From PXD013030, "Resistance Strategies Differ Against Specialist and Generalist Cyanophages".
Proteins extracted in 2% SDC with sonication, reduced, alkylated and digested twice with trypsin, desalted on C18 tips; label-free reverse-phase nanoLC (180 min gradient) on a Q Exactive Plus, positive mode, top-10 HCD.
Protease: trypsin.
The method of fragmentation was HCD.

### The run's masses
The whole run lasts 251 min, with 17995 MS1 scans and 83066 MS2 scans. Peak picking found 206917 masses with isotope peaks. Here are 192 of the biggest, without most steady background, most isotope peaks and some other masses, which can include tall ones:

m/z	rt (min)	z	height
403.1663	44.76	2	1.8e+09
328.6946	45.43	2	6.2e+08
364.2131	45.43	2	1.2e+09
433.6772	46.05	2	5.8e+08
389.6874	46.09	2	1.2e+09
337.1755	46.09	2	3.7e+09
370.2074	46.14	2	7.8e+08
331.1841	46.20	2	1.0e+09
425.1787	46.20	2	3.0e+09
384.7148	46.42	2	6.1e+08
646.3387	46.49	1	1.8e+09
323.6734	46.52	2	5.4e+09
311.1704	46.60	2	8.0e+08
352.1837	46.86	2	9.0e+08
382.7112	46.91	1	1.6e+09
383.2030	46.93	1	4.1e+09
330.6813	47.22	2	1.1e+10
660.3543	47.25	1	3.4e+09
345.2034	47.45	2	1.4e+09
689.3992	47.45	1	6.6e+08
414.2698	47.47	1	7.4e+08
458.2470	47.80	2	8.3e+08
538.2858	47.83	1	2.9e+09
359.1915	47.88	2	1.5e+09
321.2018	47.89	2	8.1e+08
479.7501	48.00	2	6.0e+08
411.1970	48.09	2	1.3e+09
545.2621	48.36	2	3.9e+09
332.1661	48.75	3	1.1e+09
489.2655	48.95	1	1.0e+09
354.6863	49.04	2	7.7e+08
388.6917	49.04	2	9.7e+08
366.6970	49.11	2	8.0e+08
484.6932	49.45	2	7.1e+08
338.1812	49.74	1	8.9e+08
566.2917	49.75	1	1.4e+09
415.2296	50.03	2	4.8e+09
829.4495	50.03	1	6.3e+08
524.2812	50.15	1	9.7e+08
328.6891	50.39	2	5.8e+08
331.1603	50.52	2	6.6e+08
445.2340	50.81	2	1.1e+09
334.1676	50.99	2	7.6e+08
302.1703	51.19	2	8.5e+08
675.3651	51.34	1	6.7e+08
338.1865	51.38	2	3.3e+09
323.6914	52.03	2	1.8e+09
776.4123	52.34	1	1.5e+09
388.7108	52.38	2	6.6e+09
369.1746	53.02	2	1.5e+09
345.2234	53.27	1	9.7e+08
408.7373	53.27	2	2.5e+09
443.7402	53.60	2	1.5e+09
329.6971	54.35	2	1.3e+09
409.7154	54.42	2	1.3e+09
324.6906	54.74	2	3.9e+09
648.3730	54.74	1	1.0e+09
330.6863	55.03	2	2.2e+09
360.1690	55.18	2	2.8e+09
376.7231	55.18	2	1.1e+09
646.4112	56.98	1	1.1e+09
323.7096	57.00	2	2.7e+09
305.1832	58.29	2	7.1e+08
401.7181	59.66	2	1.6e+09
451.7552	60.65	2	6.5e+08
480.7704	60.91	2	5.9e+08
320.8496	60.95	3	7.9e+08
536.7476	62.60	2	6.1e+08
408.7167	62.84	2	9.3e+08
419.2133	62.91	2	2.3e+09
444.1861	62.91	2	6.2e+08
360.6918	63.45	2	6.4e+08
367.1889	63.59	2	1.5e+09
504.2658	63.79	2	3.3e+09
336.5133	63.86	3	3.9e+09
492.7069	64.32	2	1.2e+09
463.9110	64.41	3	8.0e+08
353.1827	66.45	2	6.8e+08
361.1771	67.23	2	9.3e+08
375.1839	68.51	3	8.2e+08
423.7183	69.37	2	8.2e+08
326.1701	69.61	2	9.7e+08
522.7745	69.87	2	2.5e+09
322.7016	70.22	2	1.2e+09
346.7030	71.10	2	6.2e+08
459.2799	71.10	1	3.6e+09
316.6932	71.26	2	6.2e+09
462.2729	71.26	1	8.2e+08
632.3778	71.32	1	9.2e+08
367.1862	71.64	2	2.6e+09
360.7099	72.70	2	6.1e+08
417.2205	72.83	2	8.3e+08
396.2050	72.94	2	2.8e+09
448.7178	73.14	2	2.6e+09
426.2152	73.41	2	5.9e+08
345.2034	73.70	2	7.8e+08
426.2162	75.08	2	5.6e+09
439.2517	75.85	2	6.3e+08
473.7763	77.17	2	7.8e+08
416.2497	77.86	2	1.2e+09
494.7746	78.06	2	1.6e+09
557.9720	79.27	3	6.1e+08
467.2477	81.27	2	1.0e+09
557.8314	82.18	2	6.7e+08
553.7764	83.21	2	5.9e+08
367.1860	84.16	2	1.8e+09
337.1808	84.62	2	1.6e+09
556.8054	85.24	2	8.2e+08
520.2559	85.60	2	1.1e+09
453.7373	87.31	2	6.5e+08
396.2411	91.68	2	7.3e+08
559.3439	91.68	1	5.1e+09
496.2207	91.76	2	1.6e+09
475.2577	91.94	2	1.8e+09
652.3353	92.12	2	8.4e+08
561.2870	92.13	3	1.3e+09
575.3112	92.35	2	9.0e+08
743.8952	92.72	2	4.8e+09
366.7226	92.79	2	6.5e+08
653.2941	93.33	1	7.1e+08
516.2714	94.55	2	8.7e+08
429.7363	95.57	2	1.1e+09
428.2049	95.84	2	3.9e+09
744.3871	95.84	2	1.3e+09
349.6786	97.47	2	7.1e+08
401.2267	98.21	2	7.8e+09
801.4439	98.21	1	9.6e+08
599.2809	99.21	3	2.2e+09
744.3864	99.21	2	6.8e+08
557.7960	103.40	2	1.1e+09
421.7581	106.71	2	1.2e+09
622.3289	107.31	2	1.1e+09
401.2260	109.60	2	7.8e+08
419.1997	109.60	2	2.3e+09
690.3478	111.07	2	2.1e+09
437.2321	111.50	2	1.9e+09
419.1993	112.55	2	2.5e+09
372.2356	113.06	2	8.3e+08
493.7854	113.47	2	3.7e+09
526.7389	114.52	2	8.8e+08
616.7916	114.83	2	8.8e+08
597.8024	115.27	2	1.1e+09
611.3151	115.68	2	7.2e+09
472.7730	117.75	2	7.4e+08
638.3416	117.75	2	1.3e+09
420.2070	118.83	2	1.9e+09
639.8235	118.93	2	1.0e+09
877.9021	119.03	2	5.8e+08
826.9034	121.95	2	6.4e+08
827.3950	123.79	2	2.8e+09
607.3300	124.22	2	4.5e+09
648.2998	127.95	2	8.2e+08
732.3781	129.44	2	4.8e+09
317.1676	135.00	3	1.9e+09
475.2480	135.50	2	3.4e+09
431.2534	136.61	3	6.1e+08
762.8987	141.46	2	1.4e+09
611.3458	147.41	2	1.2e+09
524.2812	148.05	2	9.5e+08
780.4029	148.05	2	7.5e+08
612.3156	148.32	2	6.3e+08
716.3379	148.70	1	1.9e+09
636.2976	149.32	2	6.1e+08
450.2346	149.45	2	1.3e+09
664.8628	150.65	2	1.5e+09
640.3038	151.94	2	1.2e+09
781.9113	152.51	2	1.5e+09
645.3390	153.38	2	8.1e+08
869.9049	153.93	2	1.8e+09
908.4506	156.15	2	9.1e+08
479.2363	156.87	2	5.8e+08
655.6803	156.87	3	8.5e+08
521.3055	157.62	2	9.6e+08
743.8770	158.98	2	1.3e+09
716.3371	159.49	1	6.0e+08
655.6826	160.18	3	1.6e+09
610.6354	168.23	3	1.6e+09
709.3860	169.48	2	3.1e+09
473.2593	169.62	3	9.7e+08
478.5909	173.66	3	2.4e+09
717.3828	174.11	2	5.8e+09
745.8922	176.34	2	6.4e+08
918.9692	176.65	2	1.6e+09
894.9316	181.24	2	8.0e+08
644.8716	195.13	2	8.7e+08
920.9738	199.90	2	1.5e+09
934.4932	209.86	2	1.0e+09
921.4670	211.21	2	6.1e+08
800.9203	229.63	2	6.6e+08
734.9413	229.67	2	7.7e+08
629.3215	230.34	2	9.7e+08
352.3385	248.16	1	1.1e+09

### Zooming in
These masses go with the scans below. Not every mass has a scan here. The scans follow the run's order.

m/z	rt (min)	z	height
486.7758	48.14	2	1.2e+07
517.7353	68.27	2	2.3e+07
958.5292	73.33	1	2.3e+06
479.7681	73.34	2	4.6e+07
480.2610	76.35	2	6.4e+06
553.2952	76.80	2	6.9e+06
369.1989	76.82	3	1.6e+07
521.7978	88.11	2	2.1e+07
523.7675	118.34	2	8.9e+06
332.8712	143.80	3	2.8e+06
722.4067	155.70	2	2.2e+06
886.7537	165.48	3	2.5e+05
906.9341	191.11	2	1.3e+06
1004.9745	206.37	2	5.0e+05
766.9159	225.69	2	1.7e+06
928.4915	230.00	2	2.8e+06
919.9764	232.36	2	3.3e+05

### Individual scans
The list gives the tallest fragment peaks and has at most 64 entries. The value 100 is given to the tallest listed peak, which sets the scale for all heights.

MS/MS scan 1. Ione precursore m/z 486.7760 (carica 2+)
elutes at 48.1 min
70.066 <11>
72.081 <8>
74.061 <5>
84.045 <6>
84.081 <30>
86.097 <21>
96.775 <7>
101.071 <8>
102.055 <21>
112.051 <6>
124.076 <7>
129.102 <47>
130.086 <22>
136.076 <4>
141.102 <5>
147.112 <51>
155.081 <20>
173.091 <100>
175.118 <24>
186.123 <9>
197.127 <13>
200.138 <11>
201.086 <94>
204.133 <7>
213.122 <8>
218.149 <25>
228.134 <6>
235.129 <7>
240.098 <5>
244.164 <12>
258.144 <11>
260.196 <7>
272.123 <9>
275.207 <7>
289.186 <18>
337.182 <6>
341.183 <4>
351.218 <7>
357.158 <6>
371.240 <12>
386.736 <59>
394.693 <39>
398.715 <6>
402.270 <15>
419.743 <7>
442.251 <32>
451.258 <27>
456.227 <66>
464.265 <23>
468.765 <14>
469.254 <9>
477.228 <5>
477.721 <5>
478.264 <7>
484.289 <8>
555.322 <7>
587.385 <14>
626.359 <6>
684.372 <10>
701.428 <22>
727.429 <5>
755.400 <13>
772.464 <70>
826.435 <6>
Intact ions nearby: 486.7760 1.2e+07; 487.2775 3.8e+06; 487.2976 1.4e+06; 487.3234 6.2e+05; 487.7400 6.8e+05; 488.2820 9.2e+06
Annotation: y1+ = 147.112, y2+ = 218.149, y3+ = 289.186, y6+ = 701.428, y6++ = 351.218, y7+ = 772.464, y7++ = 386.736, b2+ = 201.086, b3+ = 272.123, b7+ = 755.400, b8+ = 826.435, y1-H2O+ = 129.102, y1-NH3+ = 130.086, y2-H2O+ = 200.138, a1+ = 102.055, a2+ = 173.091, parent-NH3++ = 478.264, int. AVK(+57.02)Q = 484.289, immonium V = 72.081, immonium E-H2O = 84.045, immonium K-NH3 = 84.081, immonium Q = 101.071
Best hit: EAAVK(+57.02)QAAK [50%] / AEAVK(+57.02)QAAK [10%]
The order of two neighbouring residues is in doubt.

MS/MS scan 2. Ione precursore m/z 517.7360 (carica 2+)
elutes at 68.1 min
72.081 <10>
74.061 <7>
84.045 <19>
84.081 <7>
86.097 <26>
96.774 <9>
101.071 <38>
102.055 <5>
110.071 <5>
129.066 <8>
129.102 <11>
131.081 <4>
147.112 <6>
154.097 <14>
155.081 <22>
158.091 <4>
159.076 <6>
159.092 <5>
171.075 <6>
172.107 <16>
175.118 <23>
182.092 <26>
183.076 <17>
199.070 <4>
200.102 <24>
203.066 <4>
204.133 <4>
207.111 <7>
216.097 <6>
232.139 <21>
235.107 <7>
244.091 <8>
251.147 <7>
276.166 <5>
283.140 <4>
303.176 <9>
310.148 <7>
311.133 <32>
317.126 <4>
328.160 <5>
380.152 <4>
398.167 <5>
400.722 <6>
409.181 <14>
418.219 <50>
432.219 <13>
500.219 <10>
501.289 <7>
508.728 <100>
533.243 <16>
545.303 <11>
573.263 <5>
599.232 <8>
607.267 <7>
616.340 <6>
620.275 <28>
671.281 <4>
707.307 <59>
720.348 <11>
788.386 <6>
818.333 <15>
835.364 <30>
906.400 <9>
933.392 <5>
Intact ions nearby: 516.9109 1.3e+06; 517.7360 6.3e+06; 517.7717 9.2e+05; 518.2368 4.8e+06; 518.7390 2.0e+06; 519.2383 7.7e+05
Annotation: y1+ = 175.118, y2+ = 232.139, y3+ = 418.219, y4+ = 533.243, y5+ = 620.275, y6+ = 707.307, y7+ = 835.364, y8+ = 906.400, b2+ = 200.102, b3+ = 328.160, y1-NH3+ = 158.091, y7-NH3+ = 818.333, y7-H2O++ = 409.181, b2-H2O+ = 182.092, b2-NH3+ = 183.076, b3-H2O+ = 310.148, b3-NH3+ = 311.133, b4-NH3+ = 398.167, a1+ = 101.071, a2+ = 172.107, parent-H2O++ = 508.728, int. SD = 203.066, int. QS = 216.097, immonium Q-NH3 = 84.045, immonium W = 159.092
Best hit: QAQSSDWGR [99%]

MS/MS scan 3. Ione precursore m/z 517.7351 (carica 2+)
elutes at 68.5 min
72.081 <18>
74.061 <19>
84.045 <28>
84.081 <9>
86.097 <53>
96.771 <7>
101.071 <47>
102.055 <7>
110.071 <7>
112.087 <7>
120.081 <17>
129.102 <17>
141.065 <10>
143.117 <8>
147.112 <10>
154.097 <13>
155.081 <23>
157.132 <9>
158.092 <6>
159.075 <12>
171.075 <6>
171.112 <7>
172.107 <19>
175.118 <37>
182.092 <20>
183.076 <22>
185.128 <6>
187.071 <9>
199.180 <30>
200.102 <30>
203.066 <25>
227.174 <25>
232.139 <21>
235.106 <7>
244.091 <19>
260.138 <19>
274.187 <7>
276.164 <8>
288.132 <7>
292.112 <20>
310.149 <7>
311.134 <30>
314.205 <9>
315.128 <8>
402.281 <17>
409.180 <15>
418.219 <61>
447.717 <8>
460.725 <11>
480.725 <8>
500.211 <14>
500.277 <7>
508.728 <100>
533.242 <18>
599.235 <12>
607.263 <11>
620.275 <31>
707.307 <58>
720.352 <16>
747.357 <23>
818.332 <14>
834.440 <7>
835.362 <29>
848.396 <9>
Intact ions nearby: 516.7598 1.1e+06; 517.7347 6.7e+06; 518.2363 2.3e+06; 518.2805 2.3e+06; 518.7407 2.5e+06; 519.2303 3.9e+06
Same precursor as scan 2 and at about the same time. Recurring here: that scan's b2+, y1+, y2+, y3+, y4+, y5+, y6+ and y7+.
Annotation: y1+ = 175.118, y2+ = 232.139, y3+ = 418.219, y4+ = 533.242, y5+ = 620.275, y6+ = 707.307, y7+ = 835.362, b2+ = 200.102, y1-NH3+ = 158.092, y7-NH3+ = 818.332, y7-H2O++ = 409.180, b2-H2O+ = 182.092, b2-NH3+ = 183.076, b3-H2O+ = 310.149, b3-NH3+ = 311.134, b6-H2O+ = 599.235, a1+ = 101.071, a2+ = 172.107, parent-H2O++ = 508.728, int. SD = 203.066, immonium Q-NH3 = 84.045, immonium R-NH3 = 112.087
Best hit: QAQSSDWGR [99%]

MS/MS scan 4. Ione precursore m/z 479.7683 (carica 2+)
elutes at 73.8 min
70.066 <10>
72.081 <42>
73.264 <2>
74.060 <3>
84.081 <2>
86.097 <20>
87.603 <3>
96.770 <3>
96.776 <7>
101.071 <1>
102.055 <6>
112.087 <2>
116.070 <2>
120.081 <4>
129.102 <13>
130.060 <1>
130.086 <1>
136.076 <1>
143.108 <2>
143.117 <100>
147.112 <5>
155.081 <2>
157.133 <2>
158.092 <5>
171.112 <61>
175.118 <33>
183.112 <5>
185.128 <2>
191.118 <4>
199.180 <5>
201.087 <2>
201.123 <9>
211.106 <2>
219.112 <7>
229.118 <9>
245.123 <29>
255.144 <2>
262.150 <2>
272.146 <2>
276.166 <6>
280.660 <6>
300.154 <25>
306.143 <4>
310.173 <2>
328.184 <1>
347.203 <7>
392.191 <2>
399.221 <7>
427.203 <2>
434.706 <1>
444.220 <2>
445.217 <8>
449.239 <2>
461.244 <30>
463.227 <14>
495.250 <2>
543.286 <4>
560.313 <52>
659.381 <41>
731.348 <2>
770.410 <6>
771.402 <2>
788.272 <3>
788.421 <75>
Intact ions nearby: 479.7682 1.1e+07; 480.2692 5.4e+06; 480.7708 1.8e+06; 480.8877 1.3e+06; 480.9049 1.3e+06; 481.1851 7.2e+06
Annotation: y1+ = 175.118, y2+ = 276.166, y3+ = 347.203, y4+ = 461.244, y5+ = 560.313, y5++ = 280.660, y6+ = 659.381, y7+ = 788.421, b2+ = 171.112, b3+ = 300.154, b4+ = 399.221, y1-NH3+ = 158.092, y4-NH3+ = 444.220, y5-NH3+ = 543.286, y5-NH3++ = 272.146, y7-H2O+ = 770.410, y7-NH3+ = 771.402, a2+ = 143.117, int. VE-CO = 201.123, int. VE-H2O = 211.106, int. VE = 229.118, int. VEV-H2O = 310.173, int. VEV = 328.184, immonium V = 72.081, immonium T = 74.060, immonium E = 102.055, immonium R-NH3 = 112.087
Best hit: AVEVVNATR [99%]

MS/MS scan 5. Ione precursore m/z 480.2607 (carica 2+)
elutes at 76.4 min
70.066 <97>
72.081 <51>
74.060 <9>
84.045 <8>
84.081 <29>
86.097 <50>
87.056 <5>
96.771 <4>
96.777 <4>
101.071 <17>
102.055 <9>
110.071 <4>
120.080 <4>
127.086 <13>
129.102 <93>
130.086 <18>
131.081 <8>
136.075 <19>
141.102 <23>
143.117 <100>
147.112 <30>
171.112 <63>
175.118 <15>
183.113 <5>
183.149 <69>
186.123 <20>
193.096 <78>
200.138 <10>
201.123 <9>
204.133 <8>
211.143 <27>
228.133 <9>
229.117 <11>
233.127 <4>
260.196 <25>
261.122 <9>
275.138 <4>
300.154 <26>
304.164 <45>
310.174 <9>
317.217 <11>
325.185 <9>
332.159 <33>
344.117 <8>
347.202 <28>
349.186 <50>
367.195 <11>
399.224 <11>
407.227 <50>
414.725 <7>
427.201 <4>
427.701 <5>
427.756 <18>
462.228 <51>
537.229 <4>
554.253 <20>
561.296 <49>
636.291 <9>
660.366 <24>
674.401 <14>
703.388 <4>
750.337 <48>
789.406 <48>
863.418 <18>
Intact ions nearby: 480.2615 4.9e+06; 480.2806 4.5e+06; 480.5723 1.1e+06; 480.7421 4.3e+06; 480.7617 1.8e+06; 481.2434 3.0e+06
Compared with scan 4, the neutral mass is about 0.98 Da heavier. Recurring here: scan 4's b2+, b3+, b4+, y1+ and y3+. Moved by the same mass: that scan's y4+ to 462.228, y5+ to 561.296, y6+ to 660.366, y7+ to 789.406.
Annotation: y1+ = 175.118, y3+ = 347.202, y4+ = 462.228, y5+ = 561.296, y6+ = 660.366, y7+ = 789.406, b2+ = 171.112, b3+ = 300.154, b4+ = 399.224, a2+ = 143.117, immonium V = 72.081, immonium T = 74.060, immonium E-H2O = 84.045, immonium E = 102.055
Best hit: AVEVVN(+0.98)ATR [99%]

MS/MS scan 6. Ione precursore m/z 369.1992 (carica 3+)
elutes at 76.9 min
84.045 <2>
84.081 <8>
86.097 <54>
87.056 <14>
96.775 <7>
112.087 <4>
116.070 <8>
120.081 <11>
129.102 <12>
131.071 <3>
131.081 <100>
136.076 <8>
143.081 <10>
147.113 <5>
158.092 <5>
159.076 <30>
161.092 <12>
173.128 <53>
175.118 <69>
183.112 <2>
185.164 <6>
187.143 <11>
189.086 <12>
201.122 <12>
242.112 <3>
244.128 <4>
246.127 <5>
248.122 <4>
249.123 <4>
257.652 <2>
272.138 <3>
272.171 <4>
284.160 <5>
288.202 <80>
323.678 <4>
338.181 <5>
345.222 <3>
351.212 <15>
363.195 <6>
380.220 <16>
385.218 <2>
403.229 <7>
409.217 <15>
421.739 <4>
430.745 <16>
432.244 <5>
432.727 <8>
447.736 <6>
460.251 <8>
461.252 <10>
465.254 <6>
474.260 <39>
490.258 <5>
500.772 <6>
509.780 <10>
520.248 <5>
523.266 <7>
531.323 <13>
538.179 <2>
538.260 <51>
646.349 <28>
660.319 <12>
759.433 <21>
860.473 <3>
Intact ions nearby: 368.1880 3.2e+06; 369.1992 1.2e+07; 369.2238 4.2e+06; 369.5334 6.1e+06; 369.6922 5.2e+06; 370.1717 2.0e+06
Annotation: y1+ = 175.118, y2+ = 288.202, y3+ = 403.229, y4+ = 531.323, y5+ = 646.349, y5++ = 323.678, y6+ = 759.433, y6++ = 380.220, y7+ = 860.473, y7++ = 430.745, y8++ = 474.260, y9++ = 509.780, b2+ = 159.076, y1-NH3+ = 158.092, y3-H2O+ = 385.218, y4-NH3++ = 257.652, y7-H2O++ = 421.739, y8-H2O++ = 465.254, y9-H2O++ = 500.772, a2+ = 131.081, parent-H2O+++ = 363.195, int. ST-CO = 161.092, int. ST = 189.086, int. DK = 244.128, immonium K-NH3 = 84.081, immonium L/I = 86.097, immonium R-NH3 = 112.087
Best hit: SASTLDKDLR [99%]

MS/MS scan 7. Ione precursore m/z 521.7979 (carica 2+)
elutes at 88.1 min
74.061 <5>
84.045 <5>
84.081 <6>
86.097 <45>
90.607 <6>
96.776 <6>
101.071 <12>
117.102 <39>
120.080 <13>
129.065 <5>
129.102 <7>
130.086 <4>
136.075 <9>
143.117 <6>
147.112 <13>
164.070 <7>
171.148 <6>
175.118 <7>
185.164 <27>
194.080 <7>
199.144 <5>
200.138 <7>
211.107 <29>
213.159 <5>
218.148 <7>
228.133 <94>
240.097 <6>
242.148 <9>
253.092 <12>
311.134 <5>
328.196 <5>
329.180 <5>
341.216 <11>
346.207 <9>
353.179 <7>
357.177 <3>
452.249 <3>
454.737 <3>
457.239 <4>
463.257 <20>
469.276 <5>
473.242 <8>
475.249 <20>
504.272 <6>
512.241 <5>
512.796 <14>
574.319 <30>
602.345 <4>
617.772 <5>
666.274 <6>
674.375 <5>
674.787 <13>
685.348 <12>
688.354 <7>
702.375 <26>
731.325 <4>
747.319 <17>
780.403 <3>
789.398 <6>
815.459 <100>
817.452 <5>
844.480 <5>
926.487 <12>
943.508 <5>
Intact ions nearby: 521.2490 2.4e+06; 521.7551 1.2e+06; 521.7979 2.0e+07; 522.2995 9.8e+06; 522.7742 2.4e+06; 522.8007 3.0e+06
Annotation: y1+ = 147.112, y2+ = 218.148, y3+ = 346.207, y4+ = 475.249, y5+ = 574.319, y6+ = 702.375, y7+ = 815.459, y8+ = 943.508, b2+ = 228.133, b3+ = 341.216, b4+ = 469.276, y1-H2O+ = 129.102, y1-NH3+ = 130.086, y3-H2O+ = 328.196, y3-NH3+ = 329.180, y4-H2O+ = 457.239, y6-NH3+ = 685.348, y8-NH3+ = 926.487, y8-H2O++ = 463.257, b2-NH3+ = 211.107, b4-NH3+ = 452.249, a2+ = 200.138, parent-H2O++ = 512.796, int. QL = 242.148, int. QVE = 357.177, immonium E-H2O = 84.045, immonium K-NH3 = 84.081, immonium L/I = 86.097, immonium Q = 101.071
Best hit: VQLQVEQAK [99%]

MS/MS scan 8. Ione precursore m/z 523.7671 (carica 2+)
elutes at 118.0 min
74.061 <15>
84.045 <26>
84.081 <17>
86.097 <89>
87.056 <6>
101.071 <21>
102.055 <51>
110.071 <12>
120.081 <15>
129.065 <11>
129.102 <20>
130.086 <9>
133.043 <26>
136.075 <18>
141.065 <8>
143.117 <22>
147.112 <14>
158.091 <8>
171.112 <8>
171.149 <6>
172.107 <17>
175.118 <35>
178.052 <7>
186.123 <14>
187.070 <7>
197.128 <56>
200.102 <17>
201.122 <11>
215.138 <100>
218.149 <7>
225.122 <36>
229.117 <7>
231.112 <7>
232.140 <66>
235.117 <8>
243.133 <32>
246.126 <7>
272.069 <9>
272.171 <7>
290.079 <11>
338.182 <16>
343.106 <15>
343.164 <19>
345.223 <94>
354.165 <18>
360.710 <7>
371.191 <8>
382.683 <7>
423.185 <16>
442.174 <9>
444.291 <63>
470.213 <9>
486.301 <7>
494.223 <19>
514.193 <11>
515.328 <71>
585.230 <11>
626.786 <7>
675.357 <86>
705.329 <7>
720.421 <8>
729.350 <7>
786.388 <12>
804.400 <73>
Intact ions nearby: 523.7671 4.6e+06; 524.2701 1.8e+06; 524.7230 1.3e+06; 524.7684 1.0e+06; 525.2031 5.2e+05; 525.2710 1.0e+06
Annotation: y1+ = 175.118, y2+ = 232.140, y3+ = 345.223, y4+ = 444.291, y5+ = 515.328, y6+ = 675.357, y6++ = 338.182, y7+ = 804.400, b2+ = 243.133, y1-NH3+ = 158.091, y7-H2O+ = 786.388, b2-H2O+ = 225.122, b3-H2O+ = 354.165, b4-H2O+ = 514.193, b5-H2O+ = 585.230, a1+ = 102.055, a2+ = 215.138, int. AV-CO = 143.117, int. AV = 171.112, int. EC(+57.02)-H2O = 272.069, int. EC(+57.02) = 290.079, immonium E-H2O = 84.045, immonium L/I = 86.097, immonium C(cam) = 133.043
Best hit: ELEC(+57.02)AVLGR [99%]

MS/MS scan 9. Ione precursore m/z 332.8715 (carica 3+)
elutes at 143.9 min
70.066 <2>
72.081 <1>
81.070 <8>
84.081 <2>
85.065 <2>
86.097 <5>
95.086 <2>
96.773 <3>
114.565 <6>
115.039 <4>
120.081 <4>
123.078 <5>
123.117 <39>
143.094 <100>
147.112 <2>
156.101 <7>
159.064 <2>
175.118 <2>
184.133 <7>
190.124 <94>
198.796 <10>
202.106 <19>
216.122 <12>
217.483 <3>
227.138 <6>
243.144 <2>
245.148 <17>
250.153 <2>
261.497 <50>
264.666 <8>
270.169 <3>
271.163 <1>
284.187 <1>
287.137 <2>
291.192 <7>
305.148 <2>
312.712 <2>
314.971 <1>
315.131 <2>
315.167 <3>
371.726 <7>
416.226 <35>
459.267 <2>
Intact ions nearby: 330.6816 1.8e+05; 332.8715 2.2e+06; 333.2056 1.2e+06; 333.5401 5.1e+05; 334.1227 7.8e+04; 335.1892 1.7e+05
Annotation: no assignments
Best hit: none found

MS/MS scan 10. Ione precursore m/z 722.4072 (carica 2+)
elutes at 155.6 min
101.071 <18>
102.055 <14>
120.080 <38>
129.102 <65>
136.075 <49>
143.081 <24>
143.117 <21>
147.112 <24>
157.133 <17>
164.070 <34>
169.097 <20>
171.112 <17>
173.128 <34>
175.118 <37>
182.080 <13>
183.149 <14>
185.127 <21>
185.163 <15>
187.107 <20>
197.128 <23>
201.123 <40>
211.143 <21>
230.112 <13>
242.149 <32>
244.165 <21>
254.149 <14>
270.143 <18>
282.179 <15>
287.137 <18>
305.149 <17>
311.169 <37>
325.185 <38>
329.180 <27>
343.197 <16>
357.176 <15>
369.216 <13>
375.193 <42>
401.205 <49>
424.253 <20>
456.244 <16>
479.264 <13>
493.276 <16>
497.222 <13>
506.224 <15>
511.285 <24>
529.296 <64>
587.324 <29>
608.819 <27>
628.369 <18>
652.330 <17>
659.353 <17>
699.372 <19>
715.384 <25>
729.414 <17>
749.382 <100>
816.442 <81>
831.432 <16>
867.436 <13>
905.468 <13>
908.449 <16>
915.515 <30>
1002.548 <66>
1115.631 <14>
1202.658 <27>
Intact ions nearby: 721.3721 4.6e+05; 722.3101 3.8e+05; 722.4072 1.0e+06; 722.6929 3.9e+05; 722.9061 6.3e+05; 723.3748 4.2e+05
Annotation: y4+ = 401.205, y7+ = 729.414, y10+ = 1002.548, y11+ = 1115.631, y12+ = 1202.658, b2+ = 143.081, b3+ = 242.149, b4+ = 329.180, b6+ = 529.296, b7+ = 628.369, b9+ = 816.442, b10+ = 915.515, b4-H2O+ = 311.169, b5-H2O+ = 424.253, b6-H2O+ = 511.285
Best hit: AAVSLSVSTVKPLGD [99%]

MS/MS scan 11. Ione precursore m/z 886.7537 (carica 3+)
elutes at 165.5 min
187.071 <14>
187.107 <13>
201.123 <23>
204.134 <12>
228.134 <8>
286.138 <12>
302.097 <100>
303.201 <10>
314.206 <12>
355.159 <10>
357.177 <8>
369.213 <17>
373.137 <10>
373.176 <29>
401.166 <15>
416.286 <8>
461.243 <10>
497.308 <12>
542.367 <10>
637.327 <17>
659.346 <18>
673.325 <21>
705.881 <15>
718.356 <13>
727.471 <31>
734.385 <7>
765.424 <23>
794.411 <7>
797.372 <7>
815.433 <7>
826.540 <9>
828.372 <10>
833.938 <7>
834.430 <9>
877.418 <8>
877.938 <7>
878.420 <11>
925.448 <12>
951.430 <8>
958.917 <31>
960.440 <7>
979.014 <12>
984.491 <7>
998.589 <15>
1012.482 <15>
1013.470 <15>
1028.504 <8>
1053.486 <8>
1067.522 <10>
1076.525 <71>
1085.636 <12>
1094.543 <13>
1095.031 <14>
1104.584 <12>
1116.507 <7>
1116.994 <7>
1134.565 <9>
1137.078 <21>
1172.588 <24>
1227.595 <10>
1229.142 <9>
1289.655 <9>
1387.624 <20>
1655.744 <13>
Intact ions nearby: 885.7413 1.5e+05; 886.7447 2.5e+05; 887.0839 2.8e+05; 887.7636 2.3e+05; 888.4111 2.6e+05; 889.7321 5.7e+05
Annotation: y6++ = 401.166, y17++ = 958.917, y20++ = 1116.507, b18++ = 878.420
Best hit: VGGLVDTVPPHDPAQQSGTGFC(+57.02)FDR isolated at M+1 [45%]

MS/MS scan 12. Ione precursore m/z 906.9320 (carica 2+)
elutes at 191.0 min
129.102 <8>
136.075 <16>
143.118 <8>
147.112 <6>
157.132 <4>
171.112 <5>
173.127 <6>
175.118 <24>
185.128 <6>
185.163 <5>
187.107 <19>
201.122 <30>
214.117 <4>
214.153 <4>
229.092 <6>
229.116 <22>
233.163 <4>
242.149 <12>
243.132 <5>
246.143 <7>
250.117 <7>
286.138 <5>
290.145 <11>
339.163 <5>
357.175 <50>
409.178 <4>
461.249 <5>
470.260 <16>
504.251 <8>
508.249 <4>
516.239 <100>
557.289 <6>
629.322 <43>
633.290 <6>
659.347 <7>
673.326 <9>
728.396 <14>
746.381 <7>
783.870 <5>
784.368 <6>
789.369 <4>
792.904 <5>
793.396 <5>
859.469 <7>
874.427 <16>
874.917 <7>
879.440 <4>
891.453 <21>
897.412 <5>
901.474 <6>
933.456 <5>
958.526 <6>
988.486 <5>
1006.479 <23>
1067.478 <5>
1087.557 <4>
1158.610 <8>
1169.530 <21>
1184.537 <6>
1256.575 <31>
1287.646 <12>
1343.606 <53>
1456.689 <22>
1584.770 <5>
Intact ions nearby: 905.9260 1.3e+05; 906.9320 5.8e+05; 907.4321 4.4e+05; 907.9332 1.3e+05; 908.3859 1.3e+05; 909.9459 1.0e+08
Annotation: y1+ = 175.118, y2+ = 290.145, y4+ = 516.239, y5+ = 629.322, y6+ = 728.396, y7+ = 891.453, y8+ = 1006.479, y10+ = 1256.575, y11+ = 1343.606, y12+ = 1456.689, b2+ = 229.116, b3+ = 357.175, b4+ = 470.260, b5+ = 557.289, b10+ = 1184.537, y7-NH3+ = 874.427, y13-H2O++ = 783.870, y13-NH3++ = 784.368, b3-H2O+ = 339.163, b7-H2O+ = 789.369, a2+ = 201.122, int. LQ-CO = 214.153, int. LQ = 242.149, immonium Y = 136.075
Best hit: DLQLSSYDYVLPEDR [99%]

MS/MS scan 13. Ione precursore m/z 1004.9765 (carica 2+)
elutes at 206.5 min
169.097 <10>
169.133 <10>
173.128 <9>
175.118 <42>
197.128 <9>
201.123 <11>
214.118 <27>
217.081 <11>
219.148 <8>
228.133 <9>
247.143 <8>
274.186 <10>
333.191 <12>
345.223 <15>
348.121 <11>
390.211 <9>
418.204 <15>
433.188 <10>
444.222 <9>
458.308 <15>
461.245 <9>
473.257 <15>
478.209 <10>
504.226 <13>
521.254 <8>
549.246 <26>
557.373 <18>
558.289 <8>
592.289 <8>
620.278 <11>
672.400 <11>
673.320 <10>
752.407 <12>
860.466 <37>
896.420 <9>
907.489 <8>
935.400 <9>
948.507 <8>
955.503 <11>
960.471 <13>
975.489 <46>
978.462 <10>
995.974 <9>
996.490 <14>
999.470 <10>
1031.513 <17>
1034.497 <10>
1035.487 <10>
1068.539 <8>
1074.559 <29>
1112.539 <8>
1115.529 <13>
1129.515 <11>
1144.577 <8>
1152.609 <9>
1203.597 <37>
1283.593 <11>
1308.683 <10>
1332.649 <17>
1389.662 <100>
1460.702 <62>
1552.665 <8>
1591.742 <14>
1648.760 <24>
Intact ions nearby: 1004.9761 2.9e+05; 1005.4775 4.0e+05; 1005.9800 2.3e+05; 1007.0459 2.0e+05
Annotation: y1+ = 175.118, y2+ = 274.186, y3+ = 345.223, y4+ = 458.308, y5+ = 557.373, y6+ = 672.400, y8+ = 860.466, y9+ = 975.489, y10+ = 1074.559, y11+ = 1203.597, y12+ = 1332.649, y13+ = 1389.662, y14+ = 1460.702, y15+ = 1591.742, y16+ = 1648.760, b3+ = 214.118, b5+ = 418.204, b6+ = 549.246, b7+ = 620.278, b10+ = 935.400, a5+ = 390.211, a6+ = 521.254, a7+ = 592.289, parent-H2O++ = 995.974
Best hit: AAAFGMAGEEVDGMDVLAVR [99%]

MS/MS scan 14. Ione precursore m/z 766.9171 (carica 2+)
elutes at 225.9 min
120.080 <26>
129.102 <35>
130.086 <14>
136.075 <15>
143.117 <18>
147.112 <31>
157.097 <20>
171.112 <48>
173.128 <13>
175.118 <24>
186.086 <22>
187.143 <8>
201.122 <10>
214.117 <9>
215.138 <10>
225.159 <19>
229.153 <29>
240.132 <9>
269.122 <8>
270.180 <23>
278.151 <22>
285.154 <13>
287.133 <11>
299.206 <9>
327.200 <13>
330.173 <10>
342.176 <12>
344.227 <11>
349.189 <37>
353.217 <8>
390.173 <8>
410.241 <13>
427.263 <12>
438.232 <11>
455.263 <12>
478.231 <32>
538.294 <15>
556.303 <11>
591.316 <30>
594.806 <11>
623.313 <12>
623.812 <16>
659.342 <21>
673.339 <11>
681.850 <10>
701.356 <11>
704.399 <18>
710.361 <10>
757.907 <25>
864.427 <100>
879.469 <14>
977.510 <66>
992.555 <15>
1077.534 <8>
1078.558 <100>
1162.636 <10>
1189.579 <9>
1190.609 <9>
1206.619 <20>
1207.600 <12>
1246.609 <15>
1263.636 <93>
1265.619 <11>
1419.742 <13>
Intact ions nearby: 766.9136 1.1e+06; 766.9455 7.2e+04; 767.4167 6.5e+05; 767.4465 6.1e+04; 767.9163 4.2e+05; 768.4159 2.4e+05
Annotation: y1+ = 147.112, y2+ = 278.151, y3+ = 349.189, y4+ = 478.231, y5+ = 591.316, y6+ = 704.399, y7+ = 864.427, b2+ = 171.112, b3+ = 270.180, b4+ = 327.200, b5+ = 455.263, y1-H2O+ = 129.102, y1-NH3+ = 130.086, b5-NH3+ = 438.232, a2+ = 143.117, a4+ = 299.206, a5+ = 427.263, int. GVG = 214.117, int. VGQ = 285.154, int. GVGQ = 342.176
Best hit: IGVGQIVC(+57.02)ILEAMK isolated at M+2 [60%] / IGVGQ(+0.98)IVC(+57.02)ILEAMK isolated at M+1 [25%]
A deamidated peptide is hard to tell from a heavier isotope of the unmodified one.

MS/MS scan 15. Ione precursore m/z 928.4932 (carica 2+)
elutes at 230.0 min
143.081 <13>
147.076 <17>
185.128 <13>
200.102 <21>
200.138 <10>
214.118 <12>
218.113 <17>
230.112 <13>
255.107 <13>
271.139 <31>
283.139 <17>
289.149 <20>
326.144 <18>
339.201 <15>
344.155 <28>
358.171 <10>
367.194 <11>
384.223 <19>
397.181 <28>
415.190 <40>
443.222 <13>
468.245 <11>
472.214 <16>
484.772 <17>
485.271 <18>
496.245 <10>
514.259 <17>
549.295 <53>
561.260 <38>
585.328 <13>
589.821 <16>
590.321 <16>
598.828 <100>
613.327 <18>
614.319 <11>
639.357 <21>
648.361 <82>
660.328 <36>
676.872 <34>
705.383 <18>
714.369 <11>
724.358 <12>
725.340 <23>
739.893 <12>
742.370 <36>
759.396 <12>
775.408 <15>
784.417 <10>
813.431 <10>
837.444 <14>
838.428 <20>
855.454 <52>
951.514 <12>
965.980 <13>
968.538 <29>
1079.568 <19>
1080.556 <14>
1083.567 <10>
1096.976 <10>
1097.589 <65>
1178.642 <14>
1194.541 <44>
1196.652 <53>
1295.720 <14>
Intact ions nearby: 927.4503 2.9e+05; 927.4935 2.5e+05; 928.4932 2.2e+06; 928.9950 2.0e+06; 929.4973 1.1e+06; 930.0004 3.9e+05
Annotation: y2+ = 147.076, y3+ = 218.113, y4+ = 289.149, y8+ = 561.260, y9+ = 660.328, y10+ = 759.396, b2+ = 200.102, b3+ = 271.139, b4+ = 384.223, b5+ = 485.271, b6+ = 613.327, b7+ = 742.370, b8+ = 855.454, b9+ = 968.538, b10+ = 1097.589, b11+ = 1196.652, b12+ = 1295.720, b4-NH3+ = 367.194, b5-NH3+ = 468.245, b7-H2O+ = 724.358, b7-NH3+ = 725.340, b8-H2O+ = 837.444, b8-NH3+ = 838.428, b9-NH3+ = 951.514, b10-H2O+ = 1079.568, b10-NH3+ = 1080.556, b11-H2O+ = 1178.642, int. AA = 143.081, int. AI = 185.128, int. VGG = 214.118, int. TQ = 230.112
Best hit: QAAITQEILEVVGGSAAAGA [99%]

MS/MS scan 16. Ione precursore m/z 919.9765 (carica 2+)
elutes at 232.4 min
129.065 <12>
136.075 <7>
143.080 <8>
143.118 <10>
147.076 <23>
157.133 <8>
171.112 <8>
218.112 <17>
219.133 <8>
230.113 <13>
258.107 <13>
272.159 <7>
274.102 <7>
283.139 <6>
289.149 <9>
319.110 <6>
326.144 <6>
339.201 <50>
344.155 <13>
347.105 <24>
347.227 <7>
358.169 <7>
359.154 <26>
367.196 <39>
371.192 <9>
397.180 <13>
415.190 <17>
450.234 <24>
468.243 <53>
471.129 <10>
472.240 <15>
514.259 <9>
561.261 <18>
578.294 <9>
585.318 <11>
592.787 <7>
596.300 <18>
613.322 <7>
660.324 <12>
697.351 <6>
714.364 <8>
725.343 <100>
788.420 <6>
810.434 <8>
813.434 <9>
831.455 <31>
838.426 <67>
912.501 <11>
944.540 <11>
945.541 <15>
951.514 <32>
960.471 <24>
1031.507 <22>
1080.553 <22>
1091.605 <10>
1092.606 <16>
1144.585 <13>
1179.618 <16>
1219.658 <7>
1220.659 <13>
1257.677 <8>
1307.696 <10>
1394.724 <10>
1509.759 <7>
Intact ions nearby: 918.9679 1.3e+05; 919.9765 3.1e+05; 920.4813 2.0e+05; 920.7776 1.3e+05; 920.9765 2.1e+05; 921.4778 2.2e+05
Against scan 15, this peptide measures about 17.03 Da lighter. Recurring here: that scan's y2+, y3+, y4+, y8+ and y9+. Moved by the same mass: scan 15's b4+ to 367.196, b5+ to 468.243, b6+ to 596.300, b7+ to 725.343, b8+ to 838.426.
Annotation: y2+ = 147.076, y3+ = 218.112, y4+ = 289.149, y8+ = 561.261, y9+ = 660.324, b4+ = 367.196, b5+ = 468.243, b6+ = 596.300, b7+ = 725.343, b8+ = 838.426, b9+ = 951.514, b10+ = 1080.553, b11+ = 1179.618, y2-H2O+ = 129.065, b5-H2O+ = 450.234, b6-H2O+ = 578.294, a4+ = 339.201, int. AA = 143.080, int. TQ = 230.113, int. QE = 258.107, int. TQE = 359.154, int. QEI = 371.192, int. ITQE = 472.240
Best hit: (-17.03)-QAAITQEILEVVGGSAAAGA [99%]
Looks chimeric with: YVSYALLAGDASVLQDR (2+, m/z 920.97): b6+ = 697.351, y7+ = 788.420, b7+ = 810.434, y9+ = 960.471, y10+ = 1031.507, y11+ = 1144.585, y12+ = 1257.677

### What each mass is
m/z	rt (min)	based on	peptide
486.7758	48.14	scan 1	EAAVK(+57.02)QAAK (only a guess)
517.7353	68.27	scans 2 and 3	QAQSSDWGR
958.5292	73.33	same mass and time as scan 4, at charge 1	AVEVVNATR
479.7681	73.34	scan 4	AVEVVNATR
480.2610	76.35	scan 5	AVEVVN(+0.98)ATR
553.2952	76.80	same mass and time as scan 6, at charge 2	SASTLDKDLR
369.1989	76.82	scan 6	SASTLDKDLR
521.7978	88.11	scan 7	VQLQVEQAK
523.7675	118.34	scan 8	ELEC(+57.02)AVLGR
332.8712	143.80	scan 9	unknown
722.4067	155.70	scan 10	AAVSLSVSTVKPLGD
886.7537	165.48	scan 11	VGGLVDTVPPHDPAQQSGTGFC(+57.02)FDR isolated at M+1 (only a guess)
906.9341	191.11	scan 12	DLQLSSYDYVLPEDR
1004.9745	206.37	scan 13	AAAFGMAGEEVDGMDVLAVR
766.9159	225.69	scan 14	IGVGQIVC(+57.02)ILEAMK isolated at M+2 (uncertain)
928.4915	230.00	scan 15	QAAITQEILEVVGGSAAAGA
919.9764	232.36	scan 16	(-17.03)-QAAITQEILEVVGGSAAAGA